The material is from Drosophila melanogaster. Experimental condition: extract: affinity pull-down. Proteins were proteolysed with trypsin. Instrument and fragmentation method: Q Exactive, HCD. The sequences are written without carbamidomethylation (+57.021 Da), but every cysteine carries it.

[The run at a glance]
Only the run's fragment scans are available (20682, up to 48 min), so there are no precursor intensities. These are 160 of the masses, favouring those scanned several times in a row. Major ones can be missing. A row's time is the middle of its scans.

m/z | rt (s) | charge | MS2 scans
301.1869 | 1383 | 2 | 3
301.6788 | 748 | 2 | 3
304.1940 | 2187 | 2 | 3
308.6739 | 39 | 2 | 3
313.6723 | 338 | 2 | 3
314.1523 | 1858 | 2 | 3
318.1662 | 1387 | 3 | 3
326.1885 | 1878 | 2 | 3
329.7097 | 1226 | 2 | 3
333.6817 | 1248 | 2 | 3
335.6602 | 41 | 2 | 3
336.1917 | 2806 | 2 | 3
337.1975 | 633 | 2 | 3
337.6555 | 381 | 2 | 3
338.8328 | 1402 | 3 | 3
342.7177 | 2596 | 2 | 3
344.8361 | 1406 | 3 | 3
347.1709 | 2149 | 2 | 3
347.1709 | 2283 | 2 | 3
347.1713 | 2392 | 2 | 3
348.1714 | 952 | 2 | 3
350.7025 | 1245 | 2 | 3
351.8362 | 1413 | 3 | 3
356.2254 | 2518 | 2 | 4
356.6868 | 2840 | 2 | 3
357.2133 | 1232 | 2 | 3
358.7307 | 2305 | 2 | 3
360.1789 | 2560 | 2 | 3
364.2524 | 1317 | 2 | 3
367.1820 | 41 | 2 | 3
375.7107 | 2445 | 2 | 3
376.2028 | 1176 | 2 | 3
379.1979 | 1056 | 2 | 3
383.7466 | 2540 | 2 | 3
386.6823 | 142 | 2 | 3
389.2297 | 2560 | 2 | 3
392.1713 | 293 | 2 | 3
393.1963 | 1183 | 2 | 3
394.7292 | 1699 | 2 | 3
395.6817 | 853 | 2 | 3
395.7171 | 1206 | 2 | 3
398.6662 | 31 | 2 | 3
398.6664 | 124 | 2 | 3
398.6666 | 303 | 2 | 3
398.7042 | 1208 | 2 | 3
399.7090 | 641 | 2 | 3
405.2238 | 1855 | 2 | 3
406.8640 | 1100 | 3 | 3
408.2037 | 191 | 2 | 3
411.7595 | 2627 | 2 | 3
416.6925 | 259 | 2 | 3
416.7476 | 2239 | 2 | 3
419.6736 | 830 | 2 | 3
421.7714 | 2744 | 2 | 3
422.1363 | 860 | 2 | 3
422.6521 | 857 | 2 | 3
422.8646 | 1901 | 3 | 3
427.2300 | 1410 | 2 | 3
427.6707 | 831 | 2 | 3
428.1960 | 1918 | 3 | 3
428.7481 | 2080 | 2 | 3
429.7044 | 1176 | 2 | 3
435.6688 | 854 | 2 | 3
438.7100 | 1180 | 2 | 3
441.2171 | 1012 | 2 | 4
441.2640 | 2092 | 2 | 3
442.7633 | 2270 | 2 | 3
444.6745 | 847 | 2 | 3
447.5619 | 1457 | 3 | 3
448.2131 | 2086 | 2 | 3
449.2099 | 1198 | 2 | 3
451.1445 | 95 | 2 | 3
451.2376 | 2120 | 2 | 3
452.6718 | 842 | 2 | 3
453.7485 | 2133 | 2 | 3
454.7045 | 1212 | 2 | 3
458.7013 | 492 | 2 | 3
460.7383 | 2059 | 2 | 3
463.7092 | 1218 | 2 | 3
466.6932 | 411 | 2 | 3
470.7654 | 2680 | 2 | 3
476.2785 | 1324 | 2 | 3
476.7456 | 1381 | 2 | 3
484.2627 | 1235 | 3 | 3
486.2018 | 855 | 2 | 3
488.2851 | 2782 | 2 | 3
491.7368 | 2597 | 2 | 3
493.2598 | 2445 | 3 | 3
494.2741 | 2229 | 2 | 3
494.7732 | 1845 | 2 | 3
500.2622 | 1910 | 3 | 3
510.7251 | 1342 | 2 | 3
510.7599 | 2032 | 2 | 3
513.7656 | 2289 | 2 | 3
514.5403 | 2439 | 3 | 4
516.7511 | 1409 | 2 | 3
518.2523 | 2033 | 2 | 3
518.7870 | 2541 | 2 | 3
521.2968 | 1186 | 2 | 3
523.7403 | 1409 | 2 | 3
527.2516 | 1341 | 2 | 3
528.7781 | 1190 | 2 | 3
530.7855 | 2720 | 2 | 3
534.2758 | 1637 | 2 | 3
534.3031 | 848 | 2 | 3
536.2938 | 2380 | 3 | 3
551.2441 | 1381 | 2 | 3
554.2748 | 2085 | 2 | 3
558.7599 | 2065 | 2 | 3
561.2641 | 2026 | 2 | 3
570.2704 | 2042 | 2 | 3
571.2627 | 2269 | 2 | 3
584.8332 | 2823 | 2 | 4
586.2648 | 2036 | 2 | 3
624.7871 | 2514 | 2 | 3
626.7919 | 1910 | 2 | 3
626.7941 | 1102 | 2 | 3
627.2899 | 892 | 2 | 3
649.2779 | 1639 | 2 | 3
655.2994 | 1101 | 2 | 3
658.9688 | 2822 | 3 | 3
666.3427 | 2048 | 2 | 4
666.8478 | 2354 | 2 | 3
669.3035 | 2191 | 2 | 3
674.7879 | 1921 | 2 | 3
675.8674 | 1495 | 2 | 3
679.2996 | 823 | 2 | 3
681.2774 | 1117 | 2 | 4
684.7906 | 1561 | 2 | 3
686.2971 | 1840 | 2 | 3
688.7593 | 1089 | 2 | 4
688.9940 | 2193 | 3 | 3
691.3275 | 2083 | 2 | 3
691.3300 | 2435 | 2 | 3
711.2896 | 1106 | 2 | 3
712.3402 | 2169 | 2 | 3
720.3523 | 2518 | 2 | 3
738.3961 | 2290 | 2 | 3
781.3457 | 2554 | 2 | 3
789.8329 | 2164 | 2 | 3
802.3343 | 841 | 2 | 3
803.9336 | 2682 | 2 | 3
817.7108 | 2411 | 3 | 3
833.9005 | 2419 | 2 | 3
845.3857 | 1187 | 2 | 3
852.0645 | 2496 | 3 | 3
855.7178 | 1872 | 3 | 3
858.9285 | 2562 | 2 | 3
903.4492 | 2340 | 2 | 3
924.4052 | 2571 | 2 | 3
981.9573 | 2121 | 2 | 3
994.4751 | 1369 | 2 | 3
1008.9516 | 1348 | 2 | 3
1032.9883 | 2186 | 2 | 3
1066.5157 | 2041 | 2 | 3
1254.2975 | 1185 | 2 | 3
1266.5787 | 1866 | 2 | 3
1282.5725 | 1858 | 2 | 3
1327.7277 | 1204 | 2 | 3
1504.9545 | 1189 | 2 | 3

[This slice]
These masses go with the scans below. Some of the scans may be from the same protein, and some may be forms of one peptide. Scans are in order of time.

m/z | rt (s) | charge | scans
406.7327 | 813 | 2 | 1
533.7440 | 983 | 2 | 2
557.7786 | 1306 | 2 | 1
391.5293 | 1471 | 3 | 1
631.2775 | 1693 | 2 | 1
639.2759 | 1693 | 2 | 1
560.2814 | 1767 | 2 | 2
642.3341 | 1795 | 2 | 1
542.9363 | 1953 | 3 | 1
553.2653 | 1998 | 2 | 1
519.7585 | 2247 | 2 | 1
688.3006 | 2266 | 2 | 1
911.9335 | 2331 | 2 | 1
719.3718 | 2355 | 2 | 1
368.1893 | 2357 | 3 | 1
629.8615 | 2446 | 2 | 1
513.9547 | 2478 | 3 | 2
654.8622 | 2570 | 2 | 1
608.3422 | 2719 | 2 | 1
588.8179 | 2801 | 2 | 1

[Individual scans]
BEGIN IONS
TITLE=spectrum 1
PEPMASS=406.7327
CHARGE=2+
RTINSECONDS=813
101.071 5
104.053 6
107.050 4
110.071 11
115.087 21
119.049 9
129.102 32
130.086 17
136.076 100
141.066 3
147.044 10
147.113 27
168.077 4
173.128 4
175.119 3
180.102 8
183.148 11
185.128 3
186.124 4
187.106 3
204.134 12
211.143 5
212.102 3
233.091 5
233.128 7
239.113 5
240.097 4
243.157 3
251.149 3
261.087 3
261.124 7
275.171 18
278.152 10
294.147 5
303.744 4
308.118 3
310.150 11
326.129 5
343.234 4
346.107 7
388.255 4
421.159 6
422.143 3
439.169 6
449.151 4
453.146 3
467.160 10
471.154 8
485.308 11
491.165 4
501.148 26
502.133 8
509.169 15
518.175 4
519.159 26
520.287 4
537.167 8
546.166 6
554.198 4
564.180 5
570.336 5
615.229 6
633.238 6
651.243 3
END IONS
Marked peaks: y1 (147.11), y2 (204.13), y3 (275.17), y4 (388.26), y5 (485.31), y5(2+) (243.16), y1-H2O (129.10), y1-NH3 (130.09), y2-H2O (186.12), y2-NH3 (187.11), b2-H2O (168.08), b3-H2O (239.11), b3-NH3 (240.10), b4-H2O (310.15), b6-H2O (520.29), a1 (101.07)
Ranking:
  QGAAPIAGK (strong, 90%)
Protein: V-type proton ATPase subunit H (VhaSFD, Q9V3J1)

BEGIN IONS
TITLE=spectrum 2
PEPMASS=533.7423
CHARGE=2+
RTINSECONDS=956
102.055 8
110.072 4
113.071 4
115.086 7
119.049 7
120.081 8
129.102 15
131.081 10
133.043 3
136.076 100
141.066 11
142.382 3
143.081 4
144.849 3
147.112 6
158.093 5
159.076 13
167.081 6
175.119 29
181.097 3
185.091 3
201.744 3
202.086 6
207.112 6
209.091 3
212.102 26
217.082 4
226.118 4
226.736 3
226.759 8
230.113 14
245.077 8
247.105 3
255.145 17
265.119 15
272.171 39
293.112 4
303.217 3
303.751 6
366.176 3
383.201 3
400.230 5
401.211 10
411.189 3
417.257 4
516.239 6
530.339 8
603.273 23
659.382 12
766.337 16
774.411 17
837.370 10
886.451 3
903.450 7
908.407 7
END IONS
Marked peaks: y1 (175.12), y2 (272.17), y3 (401.21), y4 (516.24), y5 (603.27), y6 (766.34), y7 (837.37), y8 (908.41), b2 (159.08), b3 (230.11), y1-NH3 (158.09), y2-NH3 (255.15), y3-H2O (383.20), b2-H2O (141.07), b3-H2O (212.10), a2 (131.08), int AA-CO (115.09), int AA (143.08), int DE-CO (217.08), int DE (245.08), imm. E (102.06), imm. Y (136.08)
Ranking:
  ASAAYSDEPR (very strong, 99%)
Protein: Dipeptidyl peptidase 3 (DppIII, Q9VHR8)

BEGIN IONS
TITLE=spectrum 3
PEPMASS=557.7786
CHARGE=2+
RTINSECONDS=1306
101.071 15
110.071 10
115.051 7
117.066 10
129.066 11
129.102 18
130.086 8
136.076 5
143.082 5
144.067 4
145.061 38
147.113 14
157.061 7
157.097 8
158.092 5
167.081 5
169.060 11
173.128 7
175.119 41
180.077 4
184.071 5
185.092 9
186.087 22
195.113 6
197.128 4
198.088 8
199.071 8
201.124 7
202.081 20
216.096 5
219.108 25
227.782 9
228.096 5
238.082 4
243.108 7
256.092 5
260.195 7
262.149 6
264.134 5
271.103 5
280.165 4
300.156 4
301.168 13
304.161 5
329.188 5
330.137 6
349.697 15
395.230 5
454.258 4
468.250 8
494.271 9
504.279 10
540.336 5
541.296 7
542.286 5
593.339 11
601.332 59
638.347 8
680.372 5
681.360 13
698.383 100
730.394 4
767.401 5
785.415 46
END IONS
Marked peaks: y1 (175.12), y2 (304.16), y4 (504.28), y5 (601.33), y5(2+) (301.17), y6 (698.38), y6(2+) (349.70), y7 (785.42), b2 (145.06), b3 (202.08), b4 (330.14), y1-NH3 (158.09), y6-H2O (680.37), y6-NH3 (681.36), y7-H2O (767.40), b3-H2O (184.07), a2 (117.07), int GG (115.05), int SP-CO (157.10), int SP-H2O (167.08), int SL-CO (173.13), int SP (185.09), int GQ (186.09), int PP (195.11), int QS-H2O (198.09), int SL (201.12), int QS (216.10), int GGQ (243.11), int PPSL (395.23), imm. Q (101.07)
Ranking:
  SGGQSPPSLER (very strong, 99%)
Protein: Fatty acid synthase (FASN2, M9PB21)

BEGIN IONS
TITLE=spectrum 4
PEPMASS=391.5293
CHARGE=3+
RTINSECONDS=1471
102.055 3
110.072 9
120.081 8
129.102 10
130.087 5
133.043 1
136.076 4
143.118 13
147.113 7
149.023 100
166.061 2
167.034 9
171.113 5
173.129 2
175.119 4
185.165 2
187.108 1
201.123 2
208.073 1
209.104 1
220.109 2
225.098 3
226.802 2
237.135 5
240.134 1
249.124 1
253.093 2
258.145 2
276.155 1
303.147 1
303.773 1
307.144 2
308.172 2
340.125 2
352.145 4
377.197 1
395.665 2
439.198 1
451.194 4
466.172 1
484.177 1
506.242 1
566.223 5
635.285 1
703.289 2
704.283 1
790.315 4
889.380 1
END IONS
Marked peaks: y1 (147.11), y2 (307.14), y4 (451.19), y5 (566.22), y6 (703.29), y6(2+) (352.15), y7 (790.32), y7(2+) (395.67), y8 (889.38), b2 (171.11), y1-H2O (129.10), y1-NH3 (130.09), a2 (143.12), int SHD (340.13), imm. H (110.07), imm. C(cam) (133.04)
Ranking:
  LGIVSHDGSCK (very strong, 99%)
Protein: Fatty acid synthase (FASN2, M9PB21)

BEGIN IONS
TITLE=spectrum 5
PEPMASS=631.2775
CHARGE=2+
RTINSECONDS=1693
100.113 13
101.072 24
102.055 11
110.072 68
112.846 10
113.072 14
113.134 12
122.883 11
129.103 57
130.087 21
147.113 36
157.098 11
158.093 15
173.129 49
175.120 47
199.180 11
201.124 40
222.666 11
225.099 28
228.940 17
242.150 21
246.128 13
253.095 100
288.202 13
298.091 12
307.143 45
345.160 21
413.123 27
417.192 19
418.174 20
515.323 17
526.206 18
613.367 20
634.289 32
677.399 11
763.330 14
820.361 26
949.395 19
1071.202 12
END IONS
Marked peaks: y1 (147.11), y2 (307.14), b2 (253.10), b3 (413.12), b4 (526.21), y1-H2O (129.10), y1-NH3 (130.09), y3-H2O (417.19), y3-NH3 (418.17), a2 (225.10), int CIA (345.16), imm. Q (101.07), imm. H (110.07)
Ranking:
  DHCIAMVQCK (very strong, 98%)
Protein: V-type proton ATPase subunit H (VhaSFD, Q9V3J1)

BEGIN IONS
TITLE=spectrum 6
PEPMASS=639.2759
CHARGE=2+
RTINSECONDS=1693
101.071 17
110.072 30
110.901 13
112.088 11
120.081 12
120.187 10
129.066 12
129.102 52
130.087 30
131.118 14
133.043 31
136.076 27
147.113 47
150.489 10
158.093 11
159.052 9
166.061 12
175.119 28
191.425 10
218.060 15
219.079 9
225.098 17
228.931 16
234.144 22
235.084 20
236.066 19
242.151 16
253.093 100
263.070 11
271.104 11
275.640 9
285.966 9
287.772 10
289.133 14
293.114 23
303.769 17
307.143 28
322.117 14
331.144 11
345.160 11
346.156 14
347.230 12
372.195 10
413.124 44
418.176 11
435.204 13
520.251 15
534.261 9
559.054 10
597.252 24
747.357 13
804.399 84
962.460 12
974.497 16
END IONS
Against scan 5, this peptide measures about 16.00 Da heavier. Shared peaks include scan 5's b2, b3, y1 and y2.
Marked peaks: y1 (147.11), y2 (307.14), y3 (435.20), y4 (534.26), b2 (253.09), b3 (413.12), b5 (597.25), y1-H2O (129.10), y1-NH3 (130.09), y2-H2O (289.13), y3-NH3 (418.18), b2-H2O (235.08), a2 (225.10), int CIA (345.16), imm. Q (101.07), imm. H (110.07), imm. C(cam) (133.04)
Ranking:
  DHCIAM(ox)VQCK (very strong, 99%)
Protein: V-type proton ATPase subunit H (VhaSFD, Q9V3J1)

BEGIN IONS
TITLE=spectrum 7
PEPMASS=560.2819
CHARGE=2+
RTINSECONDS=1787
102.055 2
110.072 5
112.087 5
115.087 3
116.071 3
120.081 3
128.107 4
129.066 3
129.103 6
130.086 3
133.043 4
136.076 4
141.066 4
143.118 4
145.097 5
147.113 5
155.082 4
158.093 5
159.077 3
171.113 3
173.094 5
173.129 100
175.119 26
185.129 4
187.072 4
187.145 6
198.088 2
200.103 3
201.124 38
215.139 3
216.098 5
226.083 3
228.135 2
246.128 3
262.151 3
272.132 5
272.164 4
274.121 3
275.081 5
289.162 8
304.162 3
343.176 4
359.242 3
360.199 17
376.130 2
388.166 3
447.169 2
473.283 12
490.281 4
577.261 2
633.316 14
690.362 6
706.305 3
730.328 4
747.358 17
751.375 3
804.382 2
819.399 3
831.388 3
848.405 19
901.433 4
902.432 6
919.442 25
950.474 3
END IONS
Marked peaks: y1 (175.12), y2 (289.16), y3 (360.20), y4 (473.28), y5 (633.32), y6 (747.36), y7 (848.41), y8 (919.44), b2 (201.12), b3 (272.16), y1-NH3 (158.09), y2-NH3 (272.13), y3-NH3 (343.18), y6-NH3 (730.33), y8-H2O (901.43), a2 (173.13), int AT-CO (145.10), int AT-H2O (155.08), int AT (173.09), int LA (185.13), int TN-H2O (198.09), int TN (216.10), int CL-CO (246.13), int CL (274.12), int NC (275.08), int TNC (376.13), int NCL (388.17), int ATNC (447.17), imm. R-NH3 (112.09), imm. C(cam) (133.04)
Ranking:
  SLATNCLANR (very strong, 99%)
Protein: Fatty acid synthase (FASN2, M9PB21)

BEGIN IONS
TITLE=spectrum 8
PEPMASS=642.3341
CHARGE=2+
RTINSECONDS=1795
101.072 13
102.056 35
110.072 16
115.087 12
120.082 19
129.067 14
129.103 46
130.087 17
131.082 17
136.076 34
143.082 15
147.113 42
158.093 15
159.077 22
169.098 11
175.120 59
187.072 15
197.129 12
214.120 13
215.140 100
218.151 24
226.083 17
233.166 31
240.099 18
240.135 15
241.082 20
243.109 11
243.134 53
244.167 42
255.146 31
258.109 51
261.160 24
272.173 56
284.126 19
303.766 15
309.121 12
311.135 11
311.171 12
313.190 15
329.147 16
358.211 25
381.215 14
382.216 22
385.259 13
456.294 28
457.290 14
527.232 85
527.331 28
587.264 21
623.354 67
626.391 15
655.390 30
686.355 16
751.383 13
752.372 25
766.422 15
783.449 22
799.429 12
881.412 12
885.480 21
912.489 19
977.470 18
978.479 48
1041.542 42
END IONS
Marked peaks: y1 (175.12), y2 (272.17), y3 (385.26), y4 (456.29), y5 (527.33), y6 (655.39), y7 (783.45), y8 (912.49), y9 (1041.54), b2 (243.13), y1-NH3 (158.09), y2-NH3 (255.15), y7-NH3 (766.42), a2 (215.14), imm. Q (101.07), imm. E (102.06)
Ranking:
  LEEEQQAALPR (very strong, 99%)
Protein: Fatty acid synthase (FASN2, M9PB21)

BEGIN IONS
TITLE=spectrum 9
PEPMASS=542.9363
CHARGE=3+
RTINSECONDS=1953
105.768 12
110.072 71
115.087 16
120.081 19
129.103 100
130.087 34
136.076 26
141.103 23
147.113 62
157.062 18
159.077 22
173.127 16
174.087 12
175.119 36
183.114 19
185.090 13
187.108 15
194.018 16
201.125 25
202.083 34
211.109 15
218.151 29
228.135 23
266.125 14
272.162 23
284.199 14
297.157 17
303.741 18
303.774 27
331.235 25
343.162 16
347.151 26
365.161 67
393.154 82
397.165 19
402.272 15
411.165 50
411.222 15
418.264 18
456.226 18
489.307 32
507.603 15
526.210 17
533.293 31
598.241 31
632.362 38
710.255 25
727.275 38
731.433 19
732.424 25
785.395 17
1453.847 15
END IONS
Marked peaks: y1 (147.11), y2 (218.15), y3 (331.24), y4 (402.27), y5 (489.31), y8 (732.42), b2 (202.08), b6 (598.24), y1-H2O (129.10), y1-NH3 (130.09), y2-NH3 (201.13), b7-NH3 (710.26), a2 (174.09), int GHA (266.13), int SAL (272.16), int MGHA (397.17), imm. H (110.07)
Ranking:
  SNMGHAEPASGVSALAK (very strong, 99%)
Protein: Fatty acid synthase (FASN2, M9PB21)

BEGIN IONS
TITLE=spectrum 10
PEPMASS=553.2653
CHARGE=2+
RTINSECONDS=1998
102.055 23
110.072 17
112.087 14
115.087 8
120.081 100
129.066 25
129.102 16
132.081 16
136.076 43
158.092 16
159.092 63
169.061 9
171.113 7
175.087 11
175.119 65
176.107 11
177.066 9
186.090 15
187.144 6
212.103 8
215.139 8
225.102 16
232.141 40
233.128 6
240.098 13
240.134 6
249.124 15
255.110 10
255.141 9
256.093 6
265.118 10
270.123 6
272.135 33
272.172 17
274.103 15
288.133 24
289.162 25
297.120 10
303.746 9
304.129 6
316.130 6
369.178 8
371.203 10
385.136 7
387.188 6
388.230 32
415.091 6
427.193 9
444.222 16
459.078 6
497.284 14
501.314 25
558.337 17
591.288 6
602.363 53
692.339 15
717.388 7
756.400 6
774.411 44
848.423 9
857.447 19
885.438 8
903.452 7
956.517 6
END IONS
Marked peaks: y1 (175.12), y2 (232.14), y4 (444.22), y5 (591.29), y6 (692.34), y8 (848.42), y1-NH3 (158.09), y4-NH3 (427.19), b2-H2O (240.10), b3-H2O (297.12), a1 (102.06), imm. R-NH3 (112.09), imm. F (120.08)
Ranking:
  EQGVTFPDGR (very strong, 99%)
Protein: Fatty acid synthase (FASN2, M9PB21)

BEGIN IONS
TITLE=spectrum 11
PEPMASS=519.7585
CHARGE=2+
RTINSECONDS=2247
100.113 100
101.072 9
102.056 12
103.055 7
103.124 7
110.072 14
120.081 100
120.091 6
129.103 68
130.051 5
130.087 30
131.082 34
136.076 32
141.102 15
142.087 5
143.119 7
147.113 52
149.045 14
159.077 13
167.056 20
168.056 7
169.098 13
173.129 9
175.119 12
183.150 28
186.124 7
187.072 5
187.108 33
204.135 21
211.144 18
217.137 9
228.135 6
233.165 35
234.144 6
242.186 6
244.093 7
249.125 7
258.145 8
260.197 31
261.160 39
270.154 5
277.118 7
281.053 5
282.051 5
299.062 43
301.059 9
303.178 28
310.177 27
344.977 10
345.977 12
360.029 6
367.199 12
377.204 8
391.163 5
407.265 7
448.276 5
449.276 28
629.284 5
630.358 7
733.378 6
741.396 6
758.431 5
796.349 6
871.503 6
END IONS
Marked peaks: y1 (147.11), y3 (377.20), y6 (733.38), b2 (159.08), y1-H2O (129.10), y1-NH3 (130.09), y2-H2O (258.15), a2 (131.08), int FEN (391.16), imm. E (102.06), imm. F (120.08)
Ranking:
  SAFENLTEK (weak, 50%)
  something else (weak, 50%)
Protein: Dipeptidyl peptidase 3 (DppIII, Q9VHR8), if the peptide is right

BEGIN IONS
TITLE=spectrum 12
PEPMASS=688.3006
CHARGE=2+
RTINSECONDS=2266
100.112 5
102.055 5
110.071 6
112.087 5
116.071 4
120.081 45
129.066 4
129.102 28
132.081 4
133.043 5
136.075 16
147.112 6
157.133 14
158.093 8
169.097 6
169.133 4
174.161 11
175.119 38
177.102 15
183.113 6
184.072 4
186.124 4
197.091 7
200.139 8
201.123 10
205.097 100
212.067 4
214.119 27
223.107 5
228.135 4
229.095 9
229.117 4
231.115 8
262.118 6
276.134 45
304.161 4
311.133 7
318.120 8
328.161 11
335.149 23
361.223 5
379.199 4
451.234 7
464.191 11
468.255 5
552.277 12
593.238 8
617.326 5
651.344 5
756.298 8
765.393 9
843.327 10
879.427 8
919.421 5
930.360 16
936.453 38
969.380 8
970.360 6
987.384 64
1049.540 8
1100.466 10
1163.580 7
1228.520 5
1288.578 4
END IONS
Marked peaks: y1 (175.12), y2 (335.15), y3 (464.19), y4 (593.24), y5 (756.30), y6 (843.33), y7 (930.36), y8 (987.38), y9 (1100.47), y11 (1228.52), b2 (205.10), b3 (276.13), y1-NH3 (158.09), y2-NH3 (318.12), y8-H2O (969.38), y8-NH3 (970.36), a2 (177.10), int GA (129.07), imm. E (102.06), imm. R-NH3 (112.09), imm. F (120.08), imm. C(cam) (133.04), imm. Y (136.08)
Ranking:
  FGAIGSSYEECR (very strong, 99%)
Protein: Dipeptidyl peptidase 3 (DppIII, Q9VHR8)
Apparently also in the isolation window: VNNLGNNVTFER/2 at m/z 688.85, with b2 (214.12), y2 (304.16), b3 (328.16), y4 (552.28), y5 (651.34), y6 (765.39), y7 (879.43), y8 (936.45), y9 (1049.54), y10 (1163.58)

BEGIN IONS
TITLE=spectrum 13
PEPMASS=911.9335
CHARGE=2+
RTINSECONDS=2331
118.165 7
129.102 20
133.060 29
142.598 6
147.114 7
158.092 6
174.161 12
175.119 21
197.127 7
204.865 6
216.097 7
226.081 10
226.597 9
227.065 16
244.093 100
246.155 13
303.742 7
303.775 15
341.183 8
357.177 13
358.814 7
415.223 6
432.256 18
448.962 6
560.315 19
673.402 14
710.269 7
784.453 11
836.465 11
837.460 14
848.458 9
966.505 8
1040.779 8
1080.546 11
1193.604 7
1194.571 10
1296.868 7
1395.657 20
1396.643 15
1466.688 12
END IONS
Marked peaks: y1 (175.12), y2 (246.16), y4 (432.26), y5 (560.32), y6 (673.40), y7 (836.47), y9 (1080.55), y10 (1194.57), y12 (1395.66), y13 (1466.69), b2 (244.09), b3 (357.18), y1-NH3 (158.09), b2-H2O (226.08), b2-NH3 (227.07), a2 (216.10)
Ranking:
  DQLASNNN(deam)EYIQSVAR (moderate, 70%)
  DQLASNN(deam)NEYIQSVAR (very weak, 10%)
  DQLASN(deam)NNEYIQSVAR (very weak, 5%)
  something else (very weak, 15%)
Protein: V-type proton ATPase subunit H (VhaSFD, Q9V3J1)

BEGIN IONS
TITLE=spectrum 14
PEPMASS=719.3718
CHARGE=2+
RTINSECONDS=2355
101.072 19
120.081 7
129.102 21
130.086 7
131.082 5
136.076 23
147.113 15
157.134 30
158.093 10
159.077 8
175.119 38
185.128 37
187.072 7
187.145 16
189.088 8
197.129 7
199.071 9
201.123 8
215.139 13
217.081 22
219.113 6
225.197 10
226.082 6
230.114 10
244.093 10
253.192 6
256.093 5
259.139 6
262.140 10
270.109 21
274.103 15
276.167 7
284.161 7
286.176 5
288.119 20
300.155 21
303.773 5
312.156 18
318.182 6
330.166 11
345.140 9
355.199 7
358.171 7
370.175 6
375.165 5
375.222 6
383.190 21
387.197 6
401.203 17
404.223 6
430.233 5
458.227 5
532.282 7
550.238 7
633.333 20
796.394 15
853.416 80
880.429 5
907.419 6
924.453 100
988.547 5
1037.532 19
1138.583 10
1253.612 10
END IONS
Marked peaks: y1 (175.12), y2 (276.17), y3 (404.22), y4 (532.28), y5 (633.33), y6 (796.39), y7 (853.42), y8 (924.45), y9 (1037.53), y10 (1138.58), y11 (1253.61), b2 (185.13), b3 (300.16), b4 (401.20), y1-NH3 (158.09), y2-NH3 (259.14), y3-NH3 (387.20), y8-NH3 (907.42), b4-H2O (383.19), a2 (157.13), int AD-CO (159.08), int AD (187.07), int TL-CO (187.15), int DT-CO (189.09), int TL-H2O (197.13), int DT-H2O (199.07), int TL (215.14), int DT (217.08), int TQ (230.11), int ADT-H2O (270.11), int TLA (286.18), int ADT (288.12), int DTL-H2O (312.16), int DTL (330.17), int TQQ (358.17), imm. Q (101.07), imm. Y (136.08)
Ranking:
  LADTLAGYTQQTR (very strong, 99%)
Protein: Fatty acid synthase (FASN2, M9PB21)

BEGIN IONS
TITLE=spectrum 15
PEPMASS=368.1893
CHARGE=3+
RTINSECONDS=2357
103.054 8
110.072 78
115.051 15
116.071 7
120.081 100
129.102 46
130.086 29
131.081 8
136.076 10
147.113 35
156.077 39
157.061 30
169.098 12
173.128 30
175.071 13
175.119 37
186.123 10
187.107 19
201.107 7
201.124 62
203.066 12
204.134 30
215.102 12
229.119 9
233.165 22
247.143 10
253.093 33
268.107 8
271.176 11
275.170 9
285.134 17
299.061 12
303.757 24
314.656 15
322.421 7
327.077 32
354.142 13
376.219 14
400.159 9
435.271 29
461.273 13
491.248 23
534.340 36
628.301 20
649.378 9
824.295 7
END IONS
Marked peaks: y1 (147.11), y2 (204.13), y3 (275.17), y4 (376.22), y5 (491.25), y6 (628.30), y6(2+) (314.66), b2 (215.10), y1-H2O (129.10), y1-NH3 (130.09), y2-H2O (186.12), a2 (187.11), int HDT (354.14), int FHD (400.16), imm. H (110.07), imm. F (120.08)
Ranking:
  VDLFHDTAGK (very strong, 99%)
Protein: V-type proton ATPase subunit H (VhaSFD, Q9V3J1)

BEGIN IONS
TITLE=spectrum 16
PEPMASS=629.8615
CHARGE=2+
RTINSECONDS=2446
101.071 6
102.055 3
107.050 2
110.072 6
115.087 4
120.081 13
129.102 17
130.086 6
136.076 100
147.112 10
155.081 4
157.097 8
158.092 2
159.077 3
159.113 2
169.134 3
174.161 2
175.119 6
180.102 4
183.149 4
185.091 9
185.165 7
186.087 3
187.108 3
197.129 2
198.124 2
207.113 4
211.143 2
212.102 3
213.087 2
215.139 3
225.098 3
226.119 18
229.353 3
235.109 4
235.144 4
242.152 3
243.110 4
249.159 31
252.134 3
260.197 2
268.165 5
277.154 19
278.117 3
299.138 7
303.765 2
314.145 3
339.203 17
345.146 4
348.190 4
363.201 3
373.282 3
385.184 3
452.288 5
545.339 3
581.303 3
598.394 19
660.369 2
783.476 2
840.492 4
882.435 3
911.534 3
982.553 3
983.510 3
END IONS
Marked peaks: y1 (147.11), y2 (260.20), y3 (373.28), y5 (598.39), y7 (783.48), y8 (840.49), y9 (911.53), y10 (982.55), b2 (277.15), b3 (348.19), y1-H2O (129.10), y1-NH3 (130.09), a2 (249.16), int GQ-CO (158.09), int GQ (186.09), int QP-CO (198.12), int YA-CO (207.11), int QP (226.12), int YA (235.11), int QI (242.15), int GGQ (243.11), int AGGQ (314.15), int PQI (339.20), int PQIL (452.29), imm. Q (101.07), imm. Y (136.08)
Ranking:
  LYAAGGQPQILK (very strong, 99%)
Protein: Fatty acid synthase (FASN2, M9PB21)

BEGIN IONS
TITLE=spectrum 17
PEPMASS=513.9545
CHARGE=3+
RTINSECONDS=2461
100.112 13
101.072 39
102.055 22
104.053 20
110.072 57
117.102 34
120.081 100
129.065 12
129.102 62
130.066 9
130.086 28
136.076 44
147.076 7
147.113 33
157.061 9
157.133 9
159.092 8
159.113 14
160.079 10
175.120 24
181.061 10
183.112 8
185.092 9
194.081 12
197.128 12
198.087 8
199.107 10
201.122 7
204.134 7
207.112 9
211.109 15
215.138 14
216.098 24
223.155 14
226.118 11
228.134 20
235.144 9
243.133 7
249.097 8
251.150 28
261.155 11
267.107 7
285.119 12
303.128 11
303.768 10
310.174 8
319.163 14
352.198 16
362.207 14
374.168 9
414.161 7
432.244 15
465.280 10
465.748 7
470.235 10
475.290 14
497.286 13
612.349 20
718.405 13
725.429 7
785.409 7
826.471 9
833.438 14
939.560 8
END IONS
Marked peaks: y1 (147.11), y2 (261.16), y3 (362.21), y4 (475.29), y5 (612.35), y6 (725.43), y7 (826.47), y8 (939.56), b2 (228.13), y1-H2O (129.10), y1-NH3 (130.09), y9-NH3(2+) (497.29), b2-NH3 (211.11), int QSS-H2O (285.12), int QSS (303.13), int TLH (352.20), int SSQA (374.17), int LTLH (465.28), imm. Q (101.07), imm. H (110.07)
Ranking:
  VQSSQALTLHLTNK (very strong, 99%)
Protein: Fatty acid synthase (FASN2, M9PB21)

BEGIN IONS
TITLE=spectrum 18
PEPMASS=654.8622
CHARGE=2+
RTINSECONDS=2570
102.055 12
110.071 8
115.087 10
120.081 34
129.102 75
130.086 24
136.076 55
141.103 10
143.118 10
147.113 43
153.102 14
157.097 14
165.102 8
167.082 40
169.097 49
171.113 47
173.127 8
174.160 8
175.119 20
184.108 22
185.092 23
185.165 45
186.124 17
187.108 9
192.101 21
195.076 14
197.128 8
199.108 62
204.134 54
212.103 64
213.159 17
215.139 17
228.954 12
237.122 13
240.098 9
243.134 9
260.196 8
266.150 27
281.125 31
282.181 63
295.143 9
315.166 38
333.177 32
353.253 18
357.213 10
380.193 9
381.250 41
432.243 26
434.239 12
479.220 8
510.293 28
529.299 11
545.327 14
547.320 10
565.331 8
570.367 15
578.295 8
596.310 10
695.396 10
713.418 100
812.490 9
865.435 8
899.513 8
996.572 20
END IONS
Marked peaks: y1 (147.11), y2 (204.13), y3 (333.18), y4 (432.24), y5 (545.33), y7 (713.42), y7(2+) (357.21), y8 (812.49), y9 (899.51), y10 (996.57), b2 (199.11), b6 (596.31), y1-H2O (129.10), y1-NH3 (130.09), y2-H2O (186.12), y2-NH3 (187.11), y3-H2O (315.17), b3-H2O (295.14), b5-H2O (479.22), b6-H2O (578.30), a2 (171.11), int PAL (282.18), int VPAL (381.25), int PALVE (510.29), int PSVPAL (565.33), imm. E (102.06)
Ranking:
  TPNPSVPALVEGK (very strong, 99%)
Protein: Fatty acid synthase (FASN2, M9PB21)

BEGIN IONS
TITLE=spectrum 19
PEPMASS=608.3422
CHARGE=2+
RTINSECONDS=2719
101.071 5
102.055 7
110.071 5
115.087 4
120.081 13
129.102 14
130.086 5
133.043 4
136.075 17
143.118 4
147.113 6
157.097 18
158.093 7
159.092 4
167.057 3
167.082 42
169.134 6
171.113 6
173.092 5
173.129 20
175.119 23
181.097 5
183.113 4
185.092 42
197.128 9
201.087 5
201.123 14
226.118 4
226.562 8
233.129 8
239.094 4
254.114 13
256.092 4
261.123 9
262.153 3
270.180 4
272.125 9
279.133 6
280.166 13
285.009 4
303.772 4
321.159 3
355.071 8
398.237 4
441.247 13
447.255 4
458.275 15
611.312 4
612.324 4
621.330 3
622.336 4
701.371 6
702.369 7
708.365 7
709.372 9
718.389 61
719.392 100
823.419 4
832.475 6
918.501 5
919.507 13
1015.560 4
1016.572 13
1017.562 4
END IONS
Marked peaks: y1 (175.12), y2 (262.15), y4 (458.28), y5 (621.33), y6 (718.39), y8 (918.50), y9 (1015.56), b2 (201.12), y1-NH3 (158.09), y4-NH3 (441.25), y6-NH3 (701.37), b2-H2O (183.11), b3-H2O (280.17), a2 (173.13), a3 (270.18), int SPS-H2O (254.11), int SPS (272.13), imm. Y (136.08)
Ranking:
  ISPSIPYPVSR (very strong, 99%)
Protein: Fatty acid synthase (FASN2, M9PB21)

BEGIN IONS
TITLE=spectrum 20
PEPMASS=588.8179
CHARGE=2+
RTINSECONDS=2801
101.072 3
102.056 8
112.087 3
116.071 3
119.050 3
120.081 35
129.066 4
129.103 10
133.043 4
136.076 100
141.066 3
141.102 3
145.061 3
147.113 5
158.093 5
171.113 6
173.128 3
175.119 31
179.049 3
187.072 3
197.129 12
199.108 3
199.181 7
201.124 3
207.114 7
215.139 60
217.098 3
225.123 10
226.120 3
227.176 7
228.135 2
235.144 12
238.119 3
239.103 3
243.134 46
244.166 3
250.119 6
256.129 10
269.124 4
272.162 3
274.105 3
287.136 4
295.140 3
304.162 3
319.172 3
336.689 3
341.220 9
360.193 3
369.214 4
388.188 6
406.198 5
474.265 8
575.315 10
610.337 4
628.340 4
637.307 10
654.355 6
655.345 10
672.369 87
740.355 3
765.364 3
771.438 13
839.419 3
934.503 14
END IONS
Marked peaks: y1 (175.12), y2 (304.16), y4 (474.27), y5 (575.32), y6 (672.37), y6(2+) (336.69), y7 (771.44), y8 (934.50), b2 (243.13), b3 (406.20), y1-NH3 (158.09), y2-NH3 (287.14), y6-H2O (654.36), y6-NH3 (655.35), b2-H2O (225.12), b3-H2O (388.19), a1 (102.06), a2 (215.14), int GI (171.11), int VP (197.13), int PT (199.11), int PTG-H2O (238.12), int PTG (256.13), int TGI (272.16), int YVP (360.19), int PTGI (369.21), imm. R-NH3 (112.09), imm. Y (136.08)
Ranking:
  ELYVPTGIER (very strong, 99%)
Protein: Fatty acid synthase (FASN2, M9PB21)

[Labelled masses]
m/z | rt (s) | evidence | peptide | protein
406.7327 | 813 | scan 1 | QGAAPIAGK | VhaSFD
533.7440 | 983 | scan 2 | ASAAYSDEPR | DppIII
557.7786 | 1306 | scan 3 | SGGQSPPSLER | FASN2
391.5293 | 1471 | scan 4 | LGIVSHDGSCK | FASN2
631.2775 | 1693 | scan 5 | DHCIAMVQCK | VhaSFD
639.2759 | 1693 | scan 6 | DHCIAM(ox)VQCK | VhaSFD
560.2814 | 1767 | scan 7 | SLATNCLANR | FASN2
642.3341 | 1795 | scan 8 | LEEEQQAALPR | FASN2
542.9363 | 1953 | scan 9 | SNMGHAEPASGVSALAK | FASN2
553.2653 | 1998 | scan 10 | EQGVTFPDGR | FASN2
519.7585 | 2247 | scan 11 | SAFENLTEK (uncertain) | DppIII, if the peptide is right
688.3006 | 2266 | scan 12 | FGAIGSSYEECR | DppIII
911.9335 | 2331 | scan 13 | DQLASNNN(deam)EYIQSVAR (site uncertain) | VhaSFD
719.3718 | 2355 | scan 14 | LADTLAGYTQQTR | FASN2
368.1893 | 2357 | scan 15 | VDLFHDTAGK | VhaSFD
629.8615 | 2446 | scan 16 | LYAAGGQPQILK | FASN2
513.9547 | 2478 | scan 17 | VQSSQALTLHLTNK | FASN2
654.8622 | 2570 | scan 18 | TPNPSVPALVEGK | FASN2
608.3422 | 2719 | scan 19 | ISPSIPYPVSR | FASN2
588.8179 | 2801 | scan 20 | ELYVPTGIER | FASN2

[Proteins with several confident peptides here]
- Scans 1, 5, 6, 13 and 15: 4 peptides of V-type proton ATPase subunit H (VhaSFD, Q9V3J1). These scans cover residues 105-114, 167-182, 283-292 and 459-467 of its 468 residues.
- Scans 2 and 12: 2 peptides of Dipeptidyl peptidase 3 (DppIII, Q9VHR8). These scans cover residues 194-203 and 555-566 of its 786 residues. Scan 11 may belong here too.
- Scans 3, 4, 7, 8, 9, 10, 14, 16, 17, 18, 19 and 20: 12 peptides of Fatty acid synthase (FASN2, M9PB21). These scans cover residues 221-231, 276-285, 346-362, 380-392, 828-850, 1063-1072, 1121-1131, 1319-1332, 1528-1537, 1765-1775 and 2312-2324 of its 2410 residues.